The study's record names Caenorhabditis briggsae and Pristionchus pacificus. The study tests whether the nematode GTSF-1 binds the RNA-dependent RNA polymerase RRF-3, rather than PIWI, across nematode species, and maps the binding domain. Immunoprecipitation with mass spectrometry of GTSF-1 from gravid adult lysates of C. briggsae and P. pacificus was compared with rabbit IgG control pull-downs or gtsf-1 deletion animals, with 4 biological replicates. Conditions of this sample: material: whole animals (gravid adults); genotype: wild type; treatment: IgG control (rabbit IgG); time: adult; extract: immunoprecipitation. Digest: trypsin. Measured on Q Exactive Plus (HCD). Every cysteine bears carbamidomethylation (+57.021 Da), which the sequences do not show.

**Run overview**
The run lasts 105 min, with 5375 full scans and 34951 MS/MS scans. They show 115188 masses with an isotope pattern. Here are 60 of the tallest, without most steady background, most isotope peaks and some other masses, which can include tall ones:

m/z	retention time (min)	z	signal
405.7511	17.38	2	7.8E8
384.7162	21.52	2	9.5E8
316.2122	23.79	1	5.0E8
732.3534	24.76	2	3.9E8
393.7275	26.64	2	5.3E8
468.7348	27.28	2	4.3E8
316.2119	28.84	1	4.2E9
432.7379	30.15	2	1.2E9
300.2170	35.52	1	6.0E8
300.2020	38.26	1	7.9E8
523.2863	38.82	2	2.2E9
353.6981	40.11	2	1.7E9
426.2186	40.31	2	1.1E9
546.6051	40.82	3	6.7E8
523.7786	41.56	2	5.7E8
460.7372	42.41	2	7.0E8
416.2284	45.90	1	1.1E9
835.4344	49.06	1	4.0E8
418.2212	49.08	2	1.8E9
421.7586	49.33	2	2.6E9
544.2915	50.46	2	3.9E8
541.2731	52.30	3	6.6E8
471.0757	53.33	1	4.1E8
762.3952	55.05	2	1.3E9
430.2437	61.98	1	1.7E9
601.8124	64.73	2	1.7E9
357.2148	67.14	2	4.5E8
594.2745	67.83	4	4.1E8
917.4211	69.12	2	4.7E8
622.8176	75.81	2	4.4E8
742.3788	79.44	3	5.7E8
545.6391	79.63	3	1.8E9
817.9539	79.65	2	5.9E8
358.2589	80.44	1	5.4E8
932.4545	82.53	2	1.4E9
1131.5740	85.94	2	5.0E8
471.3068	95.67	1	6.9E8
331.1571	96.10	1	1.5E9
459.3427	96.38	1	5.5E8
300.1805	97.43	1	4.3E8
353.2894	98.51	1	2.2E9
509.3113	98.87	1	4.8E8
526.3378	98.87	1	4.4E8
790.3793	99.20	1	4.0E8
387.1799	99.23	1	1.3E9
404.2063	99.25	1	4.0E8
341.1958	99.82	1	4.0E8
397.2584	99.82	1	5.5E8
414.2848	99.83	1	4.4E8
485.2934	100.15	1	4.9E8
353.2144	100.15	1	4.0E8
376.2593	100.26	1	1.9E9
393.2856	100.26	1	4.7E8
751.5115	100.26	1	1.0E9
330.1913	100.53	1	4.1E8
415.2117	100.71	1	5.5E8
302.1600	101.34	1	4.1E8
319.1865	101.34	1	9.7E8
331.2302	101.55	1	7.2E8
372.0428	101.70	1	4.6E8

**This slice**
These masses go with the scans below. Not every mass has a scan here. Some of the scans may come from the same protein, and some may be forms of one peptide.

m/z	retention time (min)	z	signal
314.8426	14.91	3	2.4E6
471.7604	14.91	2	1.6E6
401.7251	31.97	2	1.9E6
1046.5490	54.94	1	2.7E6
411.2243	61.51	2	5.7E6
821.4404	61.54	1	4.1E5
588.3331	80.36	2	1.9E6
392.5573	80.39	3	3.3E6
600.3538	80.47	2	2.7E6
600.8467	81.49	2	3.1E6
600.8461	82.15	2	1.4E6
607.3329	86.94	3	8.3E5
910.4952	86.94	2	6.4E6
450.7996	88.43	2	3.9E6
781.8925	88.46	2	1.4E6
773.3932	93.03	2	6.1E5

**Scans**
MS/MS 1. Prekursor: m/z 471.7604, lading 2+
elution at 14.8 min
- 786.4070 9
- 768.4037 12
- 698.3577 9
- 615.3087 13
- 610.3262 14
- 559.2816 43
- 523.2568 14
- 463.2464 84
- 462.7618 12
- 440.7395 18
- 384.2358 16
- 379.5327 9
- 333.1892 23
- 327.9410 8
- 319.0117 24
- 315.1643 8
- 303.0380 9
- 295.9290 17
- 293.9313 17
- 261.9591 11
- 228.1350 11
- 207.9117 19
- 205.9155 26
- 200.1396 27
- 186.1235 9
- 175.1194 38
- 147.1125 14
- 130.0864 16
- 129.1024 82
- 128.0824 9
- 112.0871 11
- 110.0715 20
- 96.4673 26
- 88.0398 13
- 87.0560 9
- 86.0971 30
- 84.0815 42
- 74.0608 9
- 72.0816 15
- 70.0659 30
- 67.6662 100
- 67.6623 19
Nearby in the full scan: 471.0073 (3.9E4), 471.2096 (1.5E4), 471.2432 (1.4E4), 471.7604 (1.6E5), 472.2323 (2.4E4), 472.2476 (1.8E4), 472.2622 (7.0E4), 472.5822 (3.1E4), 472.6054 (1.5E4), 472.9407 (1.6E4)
Peak assignments: 70.07 P immonium, 74.06 T immonium, 86.10 L/I immonium, 87.06 a1+, 112.09 R-NH3 immonium, 175.12 y1+, 200.14 a2+, 228.14 b2+, 333.19 y3+, 384.24 b3+, 463.25 p-NH3++, 559.28 y5+, 610.33 b5+, 698.36 y6-NH3+, 768.40 b7+
Top hit: NLRPEGTR
Conf.: moderate, 80%
Not ruled out: other, very weak, 20%
Protein: very-long-chain enoyl-CoA reductase (WBGene00112953, A0A454XKY5, Pristionchus pacificus), if the peptide is right

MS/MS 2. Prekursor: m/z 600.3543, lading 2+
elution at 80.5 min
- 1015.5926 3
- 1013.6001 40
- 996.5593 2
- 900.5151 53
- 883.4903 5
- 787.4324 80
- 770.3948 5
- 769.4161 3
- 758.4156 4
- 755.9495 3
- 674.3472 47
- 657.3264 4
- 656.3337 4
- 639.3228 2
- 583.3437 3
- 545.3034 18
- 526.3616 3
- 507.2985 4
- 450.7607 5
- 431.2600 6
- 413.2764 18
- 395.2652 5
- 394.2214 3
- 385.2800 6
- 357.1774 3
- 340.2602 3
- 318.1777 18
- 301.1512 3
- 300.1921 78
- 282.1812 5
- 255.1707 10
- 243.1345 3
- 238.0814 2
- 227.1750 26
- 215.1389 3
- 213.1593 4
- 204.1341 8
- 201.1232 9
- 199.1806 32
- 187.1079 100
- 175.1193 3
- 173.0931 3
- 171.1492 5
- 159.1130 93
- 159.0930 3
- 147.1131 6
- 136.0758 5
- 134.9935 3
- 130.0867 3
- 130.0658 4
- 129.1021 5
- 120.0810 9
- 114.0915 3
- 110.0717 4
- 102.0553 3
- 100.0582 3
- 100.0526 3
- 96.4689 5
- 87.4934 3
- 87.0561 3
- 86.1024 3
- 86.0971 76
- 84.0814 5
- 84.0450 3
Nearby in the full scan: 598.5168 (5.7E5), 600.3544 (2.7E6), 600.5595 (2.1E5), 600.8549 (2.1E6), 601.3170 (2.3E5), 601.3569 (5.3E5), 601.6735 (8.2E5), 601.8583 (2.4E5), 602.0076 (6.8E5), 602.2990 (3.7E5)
Peak assignments: 84.05 E-H2O immonium, 84.08 K-NH3 immonium, 86.10 L/I immonium, 87.06 N immonium, 102.06 E immonium, 129.10 y1-H2O+, 130.09 y1-NH3+, 147.11 y1+, 159.11 a2+, 187.11 b2+, 199.18 internal LL-CO, 204.13 y2+, 213.16 internal VL, 215.14 internal LE-CO, 227.18 internal LL, 243.13 internal LE, 282.18 b3-H2O+, 300.19 b3+, 301.15 y3-NH3+, 318.18 y3+, 340.26 internal LLL, 357.18 internal LEN, 385.28 a4+, 394.22 y7++, 395.27 b4-H2O+, 413.28 b4+, 431.26 y4+, 450.76 y8++, 507.30 y9++, 526.36 b5+, 545.30 y5+, 656.33 y6-H2O+, 657.33 y6-NH3+, 674.35 y6+, 769.42 y7-H2O+, 787.43 y7+, 883.49 y8-NH3+, 900.52 y8+, 1013.60 y9+
Top hit: SVLLLENLNGK
Conf.: very strong, 99%
Protein: very-long-chain enoyl-CoA reductase (WBGene00112953, A0A454XKY5, Pristionchus pacificus)

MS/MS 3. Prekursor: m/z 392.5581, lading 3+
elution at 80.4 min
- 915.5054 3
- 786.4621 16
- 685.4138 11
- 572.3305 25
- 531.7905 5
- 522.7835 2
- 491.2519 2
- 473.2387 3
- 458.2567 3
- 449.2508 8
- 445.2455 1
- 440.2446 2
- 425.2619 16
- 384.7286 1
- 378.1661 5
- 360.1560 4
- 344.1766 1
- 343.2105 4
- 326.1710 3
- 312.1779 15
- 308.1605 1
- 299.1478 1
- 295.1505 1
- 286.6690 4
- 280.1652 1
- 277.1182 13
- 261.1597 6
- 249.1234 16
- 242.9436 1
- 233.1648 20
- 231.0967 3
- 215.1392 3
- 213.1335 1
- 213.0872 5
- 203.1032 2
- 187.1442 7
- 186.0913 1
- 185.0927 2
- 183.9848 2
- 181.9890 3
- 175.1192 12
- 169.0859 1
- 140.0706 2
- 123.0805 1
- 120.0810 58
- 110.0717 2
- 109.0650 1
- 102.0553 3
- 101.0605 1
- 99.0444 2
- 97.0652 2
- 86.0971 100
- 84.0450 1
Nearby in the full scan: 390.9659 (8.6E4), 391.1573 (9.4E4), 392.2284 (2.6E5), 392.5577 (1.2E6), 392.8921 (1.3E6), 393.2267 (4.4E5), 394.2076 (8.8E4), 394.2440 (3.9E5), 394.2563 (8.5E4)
Peak assignments: 84.05 E-H2O immonium, 86.10 L/I immonium, 102.06 E immonium, 110.07 H immonium, 120.08 F immonium, 175.12 y1+, 187.14 internal TL-CO, 203.10 internal ET-CO, 213.09 internal ET-H2O, 213.13 y3++, 215.14 internal TL, 231.10 internal ET, 233.16 a2+, 249.12 internal FE-CO, 261.16 b2+, 277.12 internal FE, 286.67 y4++, 295.15 y2-NH3+, 312.18 y2+, 343.21 y5++, 360.16 internal FET-H2O, 378.17 internal FET, 384.73 y6-H2O++, 425.26 y3+, 449.25 y7-H2O++, 458.26 y7++, 473.24 b4-H2O+, 491.25 b4+, 522.78 y8-H2O++, 531.79 y8++, 572.33 y4+, 685.41 y5+, 786.46 y6+, 915.51 y7+
Top hit: IFETLFIHR
Conf.: very strong, 99%
Protein: very-long-chain enoyl-CoA reductase (WBGene00112953, A0A454XKY5, Pristionchus pacificus)

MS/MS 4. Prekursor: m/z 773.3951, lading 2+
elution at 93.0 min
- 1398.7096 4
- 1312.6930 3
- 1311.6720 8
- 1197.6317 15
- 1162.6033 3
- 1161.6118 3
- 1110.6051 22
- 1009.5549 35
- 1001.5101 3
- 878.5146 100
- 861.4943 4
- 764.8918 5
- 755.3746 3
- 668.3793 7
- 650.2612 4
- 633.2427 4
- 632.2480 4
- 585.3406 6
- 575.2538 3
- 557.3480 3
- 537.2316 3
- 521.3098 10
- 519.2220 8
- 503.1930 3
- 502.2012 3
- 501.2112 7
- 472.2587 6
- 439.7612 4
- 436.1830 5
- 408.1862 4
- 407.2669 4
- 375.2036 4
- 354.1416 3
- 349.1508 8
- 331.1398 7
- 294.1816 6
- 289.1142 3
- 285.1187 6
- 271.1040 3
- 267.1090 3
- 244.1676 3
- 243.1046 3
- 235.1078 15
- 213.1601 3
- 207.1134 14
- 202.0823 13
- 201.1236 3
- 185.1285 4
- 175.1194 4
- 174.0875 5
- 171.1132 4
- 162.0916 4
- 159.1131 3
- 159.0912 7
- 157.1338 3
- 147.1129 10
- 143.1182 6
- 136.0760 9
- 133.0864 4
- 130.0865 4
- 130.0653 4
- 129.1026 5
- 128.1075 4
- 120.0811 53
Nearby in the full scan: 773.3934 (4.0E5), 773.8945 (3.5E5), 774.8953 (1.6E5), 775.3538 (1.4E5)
Peak assignments: 120.08 F immonium, 129.10 y1-H2O+, 130.09 y1-NH3+, 147.11 y1+, 174.09 internal SN-CO, 202.08 internal SN, 207.11 a2+, 235.11 b2+, 271.10 internal SNS-H2O, 289.11 internal SNS, 294.18 y2+, 331.14 b3-H2O+, 349.15 b3+, 375.20 internal LFN, 407.27 y3+, 408.19 a4+, 436.18 b4+, 439.76 y7++, 472.26 internal PLFN, 519.22 b5-H2O+, 521.31 y4+, 537.23 b5+, 585.34 internal PLFNL, 650.26 b6-H2O+, 668.38 y5+, 861.49 y7-NH3+, 878.51 y7+, 1009.55 y8+, 1110.61 y9+, 1197.63 y10+, 1311.67 y11+, 1398.71 y12+
Top hit: FSNSTMPLFNLFK
Conf.: very strong, 99%
Protein: very-long-chain enoyl-CoA reductase (WBGene00112953, A0A454XKY5, Pristionchus pacificus)

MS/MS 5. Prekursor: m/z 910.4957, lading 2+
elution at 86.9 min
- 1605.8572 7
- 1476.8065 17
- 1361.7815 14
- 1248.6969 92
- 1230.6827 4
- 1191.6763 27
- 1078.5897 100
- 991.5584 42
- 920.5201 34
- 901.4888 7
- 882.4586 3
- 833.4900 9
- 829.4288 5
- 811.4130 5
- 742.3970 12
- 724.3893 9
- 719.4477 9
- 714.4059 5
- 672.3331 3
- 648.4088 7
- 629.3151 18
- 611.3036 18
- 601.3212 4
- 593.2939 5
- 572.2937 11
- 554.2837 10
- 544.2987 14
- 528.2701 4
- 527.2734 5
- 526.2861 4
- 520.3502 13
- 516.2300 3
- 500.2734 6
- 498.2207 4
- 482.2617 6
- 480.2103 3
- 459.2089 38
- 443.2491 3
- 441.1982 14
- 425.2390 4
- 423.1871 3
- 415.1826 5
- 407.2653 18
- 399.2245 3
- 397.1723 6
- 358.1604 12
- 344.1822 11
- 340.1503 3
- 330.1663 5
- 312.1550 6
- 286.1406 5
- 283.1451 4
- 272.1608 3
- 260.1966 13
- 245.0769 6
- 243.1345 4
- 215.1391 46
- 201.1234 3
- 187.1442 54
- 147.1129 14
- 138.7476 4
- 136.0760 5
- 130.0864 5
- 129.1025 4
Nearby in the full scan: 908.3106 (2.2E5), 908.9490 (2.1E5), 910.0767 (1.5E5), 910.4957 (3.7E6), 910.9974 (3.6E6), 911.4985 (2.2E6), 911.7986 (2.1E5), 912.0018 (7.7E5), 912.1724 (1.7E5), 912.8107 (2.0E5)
Peak assignments: 129.10 y1-H2O+, 130.09 y1-NH3+, 147.11 y1+, 187.14 a2+, 201.12 internal LS, 215.14 b2+, 243.13 internal LE, 245.08 internal ED, 260.20 y2+, 272.16 internal LSA, 286.14 internal DLG, 340.15 internal LED-H2O, 344.18 b3+, 358.16 internal LED, 399.22 internal DLGL, 407.27 y3+, 415.18 internal EDLG, 441.20 b4-H2O+, 459.21 b4+, 520.35 y4+, 544.30 a5+, 554.28 b5-H2O+, 572.29 b5+, 601.32 a6+, 611.30 b6-H2O+, 629.32 b6+, 648.41 y5+, 714.41 a7+, 719.45 y6+, 724.39 b7-H2O+, 742.40 b7+, 811.41 b8-H2O+, 829.43 b8+, 833.49 y7+, 882.46 b9-H2O+, 901.49 p-H2O++, 920.52 y8+, 991.56 y9+, 1078.59 y10+, 1191.68 y11+, 1230.68 y12-H2O+, 1248.70 y12+, 1361.78 y13+, 1476.81 y14+, 1605.86 y15+
Top hit: TLEDLGLSASNAQLFIK
Conf.: very strong, 99%
Protein: very-long-chain enoyl-CoA reductase (WBGene00112953, A0A454XKY5, Pristionchus pacificus)

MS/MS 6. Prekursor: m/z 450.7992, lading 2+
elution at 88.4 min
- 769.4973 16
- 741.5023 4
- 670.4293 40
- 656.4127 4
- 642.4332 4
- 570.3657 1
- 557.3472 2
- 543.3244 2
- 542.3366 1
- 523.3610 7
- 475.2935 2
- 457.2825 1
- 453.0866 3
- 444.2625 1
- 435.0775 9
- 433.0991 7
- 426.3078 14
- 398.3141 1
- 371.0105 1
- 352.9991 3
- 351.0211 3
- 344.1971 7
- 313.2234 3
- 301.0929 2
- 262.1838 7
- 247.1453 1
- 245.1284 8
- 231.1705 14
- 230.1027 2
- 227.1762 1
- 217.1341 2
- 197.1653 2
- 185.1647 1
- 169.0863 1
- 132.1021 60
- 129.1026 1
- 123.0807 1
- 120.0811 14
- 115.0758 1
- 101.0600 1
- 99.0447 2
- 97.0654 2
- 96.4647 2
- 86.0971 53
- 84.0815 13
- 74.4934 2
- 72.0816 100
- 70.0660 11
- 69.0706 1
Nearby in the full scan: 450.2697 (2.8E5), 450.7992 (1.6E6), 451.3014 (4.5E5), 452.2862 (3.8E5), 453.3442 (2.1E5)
Peak assignments: 70.07 P immonium, 72.08 V immonium, 84.08 K-NH3 immonium, 86.10 L/I immonium, 120.08 F immonium, 132.10 y1+, 217.13 internal PF-CO, 227.18 internal IL, 231.17 y2+, 245.13 internal PF, 247.15 internal FV, 262.18 b5++, 313.22 b3+, 344.20 internal PFV, 398.31 a4+, 426.31 b4+, 457.28 y4-H2O+, 475.29 y4+, 523.36 b5+, 642.43 a6+, 670.43 b6+, 741.50 a7+, 769.50 b7+
Top hit: KAILPFVI
Conf.: strong, 95%
Protein: very-long-chain enoyl-CoA reductase (WBGene00112953, A0A454XKY5, Pristionchus pacificus)

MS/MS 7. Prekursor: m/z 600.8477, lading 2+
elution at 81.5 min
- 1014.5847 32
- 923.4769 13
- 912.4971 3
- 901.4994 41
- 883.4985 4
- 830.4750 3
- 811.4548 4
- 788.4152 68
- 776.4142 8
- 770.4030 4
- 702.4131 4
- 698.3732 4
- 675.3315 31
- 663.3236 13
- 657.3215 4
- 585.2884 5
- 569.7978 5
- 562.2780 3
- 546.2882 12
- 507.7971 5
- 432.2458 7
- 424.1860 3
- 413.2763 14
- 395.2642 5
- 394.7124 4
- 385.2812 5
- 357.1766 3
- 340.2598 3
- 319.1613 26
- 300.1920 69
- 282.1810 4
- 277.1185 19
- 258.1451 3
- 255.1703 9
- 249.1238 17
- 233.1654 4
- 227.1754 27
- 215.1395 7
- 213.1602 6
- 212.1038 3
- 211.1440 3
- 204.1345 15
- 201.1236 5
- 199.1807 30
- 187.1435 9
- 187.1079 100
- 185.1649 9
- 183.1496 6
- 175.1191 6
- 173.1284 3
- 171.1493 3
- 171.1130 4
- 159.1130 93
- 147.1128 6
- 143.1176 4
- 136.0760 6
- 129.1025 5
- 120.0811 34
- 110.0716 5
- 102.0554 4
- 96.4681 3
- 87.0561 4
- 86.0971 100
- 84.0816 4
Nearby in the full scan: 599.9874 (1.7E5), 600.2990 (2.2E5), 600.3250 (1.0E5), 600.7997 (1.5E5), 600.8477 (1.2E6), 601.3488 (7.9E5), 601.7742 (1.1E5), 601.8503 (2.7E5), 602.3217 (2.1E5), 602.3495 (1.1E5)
Relative to scan 2, the neutral mass is about 0.99 Da heavier. Shared peaks include scan 2's b2+, b3+, b4+, y1+ and y2+. Shifted by that mass: scan 2's y3+ to 319.16, y4+ to 432.25, y5+ to 546.29, y6+ to 675.33, y7+ to 788.42.
Peak assignments: 84.08 K-NH3 immonium, 86.10 L/I immonium, 87.06 N immonium, 102.06 E immonium, 129.10 y1-H2O+, 147.11 y1+, 159.11 a2+, 185.16 internal VL-CO, 187.11 b2+, 199.18 internal LL-CO, 204.13 y2+, 213.16 internal VL, 227.18 internal LL, 282.18 b3-H2O+, 300.19 b3+, 319.16 y3+, 340.26 internal LLL, 357.18 internal LEN, 385.28 a4+, 394.71 y7++, 395.26 b4-H2O+, 413.28 b4+, 432.25 y4+, 507.80 y9++, 546.29 y5+, 657.32 y6-H2O+, 675.33 y6+, 770.40 y7-H2O+, 788.42 y7+, 901.50 y8+, 1014.58 y9+
Top hit: SVLLLENLN(+0.98)GK
Conf.: very strong, 99%
Protein: very-long-chain enoyl-CoA reductase (WBGene00112953, A0A454XKY5, Pristionchus pacificus)

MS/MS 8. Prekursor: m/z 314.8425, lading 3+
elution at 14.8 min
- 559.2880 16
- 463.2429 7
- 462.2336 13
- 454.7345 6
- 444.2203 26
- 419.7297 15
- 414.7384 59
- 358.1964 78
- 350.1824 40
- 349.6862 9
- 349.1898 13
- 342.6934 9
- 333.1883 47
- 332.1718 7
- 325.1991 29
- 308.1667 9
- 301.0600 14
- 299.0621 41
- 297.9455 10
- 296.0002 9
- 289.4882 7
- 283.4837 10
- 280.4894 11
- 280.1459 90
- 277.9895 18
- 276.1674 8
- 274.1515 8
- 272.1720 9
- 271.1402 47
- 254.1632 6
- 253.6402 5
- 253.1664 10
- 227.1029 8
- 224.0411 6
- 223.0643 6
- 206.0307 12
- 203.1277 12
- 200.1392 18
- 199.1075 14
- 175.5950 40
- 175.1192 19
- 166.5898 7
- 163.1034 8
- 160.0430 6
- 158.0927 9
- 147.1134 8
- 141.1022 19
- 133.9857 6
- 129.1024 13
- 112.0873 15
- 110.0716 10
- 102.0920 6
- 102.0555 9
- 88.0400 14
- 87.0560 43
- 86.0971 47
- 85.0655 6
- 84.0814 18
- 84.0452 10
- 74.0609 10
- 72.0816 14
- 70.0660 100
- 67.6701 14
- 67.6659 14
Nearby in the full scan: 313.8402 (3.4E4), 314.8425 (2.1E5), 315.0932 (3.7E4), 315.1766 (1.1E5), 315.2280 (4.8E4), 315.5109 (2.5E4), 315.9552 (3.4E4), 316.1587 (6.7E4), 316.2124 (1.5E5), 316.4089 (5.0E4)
Peak assignments: 70.07 P immonium, 74.06 T immonium, 84.05 E-H2O immonium, 86.10 L/I immonium, 87.06 a1+, 102.06 E immonium, 112.09 R-NH3 immonium, 158.09 y1-NH3+, 175.12 y1+, 199.11 internal PE-CO, 200.14 a2+, 227.10 internal PE, 254.16 internal RP, 271.14 y5-H2O++, 276.17 y2+, 280.15 y5++, 333.19 y3+, 349.19 y6-H2O++, 349.69 y6-NH3++, 358.20 y6++, 414.74 y7++, 444.22 y4-H2O+, 462.23 y4+, 559.29 y5+
Top hit: NLRPEGTR
Conf.: very strong, 99%
Protein: very-long-chain enoyl-CoA reductase (WBGene00112953, A0A454XKY5, Pristionchus pacificus)

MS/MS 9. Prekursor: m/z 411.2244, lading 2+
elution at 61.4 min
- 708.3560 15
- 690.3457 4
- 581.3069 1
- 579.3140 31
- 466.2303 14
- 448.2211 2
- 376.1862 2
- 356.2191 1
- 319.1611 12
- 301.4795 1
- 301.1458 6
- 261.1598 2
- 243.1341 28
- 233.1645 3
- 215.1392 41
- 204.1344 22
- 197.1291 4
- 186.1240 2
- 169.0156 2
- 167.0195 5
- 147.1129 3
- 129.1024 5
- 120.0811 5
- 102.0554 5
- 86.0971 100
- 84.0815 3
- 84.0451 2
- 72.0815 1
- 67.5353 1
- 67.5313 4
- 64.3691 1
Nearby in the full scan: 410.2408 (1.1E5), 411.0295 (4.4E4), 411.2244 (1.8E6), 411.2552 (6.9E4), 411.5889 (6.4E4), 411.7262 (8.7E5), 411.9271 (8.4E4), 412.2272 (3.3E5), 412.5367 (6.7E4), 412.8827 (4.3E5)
Peak assignments: 84.05 E-H2O immonium, 84.08 K-NH3 immonium, 86.10 L/I immonium, 102.06 E immonium, 120.08 F immonium, 129.10 y1-H2O+, 147.11 y1+, 186.12 y2-H2O+, 204.13 y2+, 215.14 a2+, 233.16 internal IF-CO, 243.13 b2+, 261.16 internal IF, 319.16 y3+, 356.22 b3+, 376.19 internal IFD, 448.22 y4-H2O+, 466.23 y4+, 579.31 y5+, 690.35 y6-H2O+, 708.36 y6+
Top hit: LEIFDGK
Conf.: very strong, 99%
Protein: very-long-chain enoyl-CoA reductase (WBGene00112953, A0A454XKY5, Pristionchus pacificus)

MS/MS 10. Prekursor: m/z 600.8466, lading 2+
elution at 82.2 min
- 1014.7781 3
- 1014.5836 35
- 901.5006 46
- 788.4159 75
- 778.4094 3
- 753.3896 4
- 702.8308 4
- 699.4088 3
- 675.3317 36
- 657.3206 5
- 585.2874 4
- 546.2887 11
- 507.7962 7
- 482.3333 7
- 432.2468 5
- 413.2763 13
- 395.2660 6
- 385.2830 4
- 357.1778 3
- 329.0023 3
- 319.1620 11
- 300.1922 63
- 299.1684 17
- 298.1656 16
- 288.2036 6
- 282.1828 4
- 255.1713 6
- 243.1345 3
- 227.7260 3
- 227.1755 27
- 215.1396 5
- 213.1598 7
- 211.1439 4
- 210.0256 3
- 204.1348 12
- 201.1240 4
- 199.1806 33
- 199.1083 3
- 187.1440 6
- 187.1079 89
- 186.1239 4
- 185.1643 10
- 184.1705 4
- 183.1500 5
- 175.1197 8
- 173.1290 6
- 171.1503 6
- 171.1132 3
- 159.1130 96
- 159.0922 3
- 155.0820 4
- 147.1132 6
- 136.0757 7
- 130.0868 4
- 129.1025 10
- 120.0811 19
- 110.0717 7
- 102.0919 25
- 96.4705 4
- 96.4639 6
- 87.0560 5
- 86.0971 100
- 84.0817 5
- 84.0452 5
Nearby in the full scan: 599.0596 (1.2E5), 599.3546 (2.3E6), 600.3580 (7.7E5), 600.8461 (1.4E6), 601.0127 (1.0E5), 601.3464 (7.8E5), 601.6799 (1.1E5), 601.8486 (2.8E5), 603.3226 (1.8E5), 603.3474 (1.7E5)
The same precursor as scan 7. Recurring here: scan 7's y3+, y4+, y5+, y6+, y7+, y8+, y9+ and y9++.
Peak assignments: 84.05 E-H2O immonium, 84.08 K-NH3 immonium, 86.10 L/I immonium, 87.06 N immonium, 129.10 y1-H2O+, 130.09 y1-NH3+, 147.11 y1+, 159.11 a2+, 185.16 internal VL-CO, 186.12 y2-H2O+, 187.11 b2+, 199.18 internal LL-CO, 204.13 y2+, 213.16 internal VL, 215.14 internal LE-CO, 227.18 internal LL, 243.13 internal LE, 282.18 b3-H2O+, 300.19 b3+, 319.16 y3+, 357.18 internal LEN, 385.28 a4+, 395.27 b4-H2O+, 413.28 b4+, 432.25 y4+, 507.80 y9++, 546.29 y5+, 657.32 y6-H2O+, 675.33 y6+, 788.42 y7+, 901.50 y8+, 1014.58 y9+
Top hit: SVLLLENLN(+0.98)GK
Conf.: very strong, 99%
Protein: very-long-chain enoyl-CoA reductase (WBGene00112953, A0A454XKY5, Pristionchus pacificus)

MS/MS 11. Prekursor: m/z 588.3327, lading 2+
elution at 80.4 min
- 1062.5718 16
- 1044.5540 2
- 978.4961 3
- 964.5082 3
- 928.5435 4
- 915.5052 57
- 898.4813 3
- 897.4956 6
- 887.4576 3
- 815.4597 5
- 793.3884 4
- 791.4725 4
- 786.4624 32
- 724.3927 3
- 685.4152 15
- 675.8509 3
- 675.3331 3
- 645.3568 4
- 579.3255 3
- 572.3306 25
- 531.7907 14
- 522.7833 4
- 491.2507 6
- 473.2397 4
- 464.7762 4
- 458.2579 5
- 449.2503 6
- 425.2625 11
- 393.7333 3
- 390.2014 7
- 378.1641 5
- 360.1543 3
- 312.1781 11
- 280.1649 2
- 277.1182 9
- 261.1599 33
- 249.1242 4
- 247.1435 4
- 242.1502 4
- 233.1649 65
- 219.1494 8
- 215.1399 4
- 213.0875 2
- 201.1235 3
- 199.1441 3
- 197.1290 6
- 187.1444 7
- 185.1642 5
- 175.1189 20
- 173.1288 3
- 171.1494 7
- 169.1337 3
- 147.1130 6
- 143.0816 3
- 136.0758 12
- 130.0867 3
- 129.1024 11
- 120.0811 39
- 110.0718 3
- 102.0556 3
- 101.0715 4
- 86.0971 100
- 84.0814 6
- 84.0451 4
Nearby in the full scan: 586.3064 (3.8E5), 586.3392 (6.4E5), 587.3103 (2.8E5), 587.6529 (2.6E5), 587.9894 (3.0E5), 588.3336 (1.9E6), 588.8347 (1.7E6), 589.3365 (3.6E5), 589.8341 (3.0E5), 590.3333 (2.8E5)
The same neutral mass as scan 3, in a different charge state and at about the same time. Shared peaks include scan 3's y2+, y3+, y4+, y5+, y6+, y7+, y7++ and y8++.
Peak assignments: 84.05 E-H2O immonium, 86.10 L/I immonium, 102.06 E immonium, 110.07 H immonium, 120.08 F immonium, 175.12 y1+, 187.14 internal TL-CO, 197.13 internal TL-H2O, 215.14 internal TL, 233.16 a2+, 249.12 internal FE-CO, 261.16 b2+, 277.12 internal FE, 312.18 y2+, 360.15 internal FET-H2O, 378.16 internal FET, 390.20 b3+, 393.73 y6++, 425.26 y3+, 449.25 y7-H2O++, 458.26 y7++, 473.24 b4-H2O+, 491.25 b4+, 522.78 y8-H2O++, 531.79 y8++, 572.33 y4+, 579.33 p-H2O++, 685.42 y5+, 786.46 y6+, 897.50 y7-H2O+, 898.48 y7-NH3+, 915.51 y7+, 1044.55 y8-H2O+, 1062.57 y8+
Top hit: IFETLFIHR
Conf.: very strong, 99%
Protein: very-long-chain enoyl-CoA reductase (WBGene00112953, A0A454XKY5, Pristionchus pacificus)

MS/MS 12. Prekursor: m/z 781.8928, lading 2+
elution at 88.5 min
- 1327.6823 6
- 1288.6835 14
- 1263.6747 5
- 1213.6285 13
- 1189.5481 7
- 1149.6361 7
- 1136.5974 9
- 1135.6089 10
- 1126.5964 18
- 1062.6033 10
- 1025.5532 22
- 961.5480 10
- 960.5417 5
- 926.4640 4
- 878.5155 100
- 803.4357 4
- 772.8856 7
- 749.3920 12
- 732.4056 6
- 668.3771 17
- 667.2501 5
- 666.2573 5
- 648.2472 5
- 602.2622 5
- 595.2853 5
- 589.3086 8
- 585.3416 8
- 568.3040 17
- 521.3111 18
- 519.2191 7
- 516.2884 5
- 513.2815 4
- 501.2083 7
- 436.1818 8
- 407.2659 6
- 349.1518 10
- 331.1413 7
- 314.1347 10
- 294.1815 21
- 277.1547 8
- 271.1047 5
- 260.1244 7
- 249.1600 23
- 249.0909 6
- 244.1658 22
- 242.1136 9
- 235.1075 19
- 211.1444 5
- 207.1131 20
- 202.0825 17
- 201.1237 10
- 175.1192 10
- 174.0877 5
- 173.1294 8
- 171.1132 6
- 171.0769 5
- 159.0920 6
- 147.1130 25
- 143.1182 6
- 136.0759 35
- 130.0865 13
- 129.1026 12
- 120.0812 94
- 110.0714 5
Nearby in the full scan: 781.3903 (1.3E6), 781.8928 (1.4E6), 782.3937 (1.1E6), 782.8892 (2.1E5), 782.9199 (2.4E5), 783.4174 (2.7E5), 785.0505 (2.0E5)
Peak assignments: 120.08 F immonium, 129.10 y1-H2O+, 130.09 y1-NH3+, 147.11 y1+, 174.09 internal SN-CO, 202.08 internal SN, 207.11 a2+, 211.14 internal PL, 235.11 b2+, 249.09 internal TM(+15.99), 277.15 y2-NH3+, 294.18 y2+, 331.14 b3-H2O+, 349.15 b3+, 407.27 y3+, 436.18 b4+, 513.28 y8++, 519.22 b5-H2O+, 521.31 y4+, 585.34 internal PLFNL, 666.26 b6-H2O+, 668.38 y5+, 732.41 internal PLFNLF, 749.39 p-CH4SO++, 772.89 p-NH3++, 878.52 y7+, 961.55 y8-CH4SO+, 1025.55 y8+, 1062.60 y9-CH4SO+, 1126.60 y9+, 1149.64 y10-CH4SO+, 1213.63 y10+, 1263.67 y11-CH4SO+, 1327.68 y11+
Top hit: FSNSTM(+15.99)PLFNLFK picked at isotope +1
Conf.: very strong, 99%
Protein: very-long-chain enoyl-CoA reductase (WBGene00112953, A0A454XKY5, Pristionchus pacificus)

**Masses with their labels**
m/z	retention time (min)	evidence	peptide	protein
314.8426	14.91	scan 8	NLRPEGTR	very-long-chain enoyl-CoA reductase (A0A454XKY5)
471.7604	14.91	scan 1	NLRPEGTR (uncertain)	very-long-chain enoyl-CoA reductase (A0A454XKY5), if the peptide is right
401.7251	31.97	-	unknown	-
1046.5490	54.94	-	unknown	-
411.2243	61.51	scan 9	LEIFDGK	very-long-chain enoyl-CoA reductase (A0A454XKY5)
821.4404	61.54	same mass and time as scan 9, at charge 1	LEIFDGK	very-long-chain enoyl-CoA reductase (A0A454XKY5)
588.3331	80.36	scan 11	IFETLFIHR	very-long-chain enoyl-CoA reductase (A0A454XKY5)
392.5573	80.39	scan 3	IFETLFIHR	very-long-chain enoyl-CoA reductase (A0A454XKY5)
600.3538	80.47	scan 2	SVLLLENLNGK	very-long-chain enoyl-CoA reductase (A0A454XKY5)
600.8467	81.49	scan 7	SVLLLENLN(+0.98)GK	very-long-chain enoyl-CoA reductase (A0A454XKY5)
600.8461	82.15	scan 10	SVLLLENLN(+0.98)GK	very-long-chain enoyl-CoA reductase (A0A454XKY5)
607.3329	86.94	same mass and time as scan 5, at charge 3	TLEDLGLSASNAQLFIK	very-long-chain enoyl-CoA reductase (A0A454XKY5)
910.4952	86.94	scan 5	TLEDLGLSASNAQLFIK	very-long-chain enoyl-CoA reductase (A0A454XKY5)
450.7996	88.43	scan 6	KAILPFVI	very-long-chain enoyl-CoA reductase (A0A454XKY5)
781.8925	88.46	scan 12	FSNSTM(+15.99)PLFNLFK picked at isotope +1	very-long-chain enoyl-CoA reductase (A0A454XKY5)
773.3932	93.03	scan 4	FSNSTMPLFNLFK	very-long-chain enoyl-CoA reductase (A0A454XKY5)

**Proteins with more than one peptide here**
- Scans 2, 3, 4, 5, 6, 7, 8, 9, 10, 11 and 12: 7 peptides of very-long-chain enoyl-CoA reductase (WBGene00112953, A0A454XKY5, Pristionchus pacificus). These scans cover residues 5-11, 14-24, 62-78, 140-161, 215-222 and 299-306 of its 306 residues. Scan 1 may belong here too.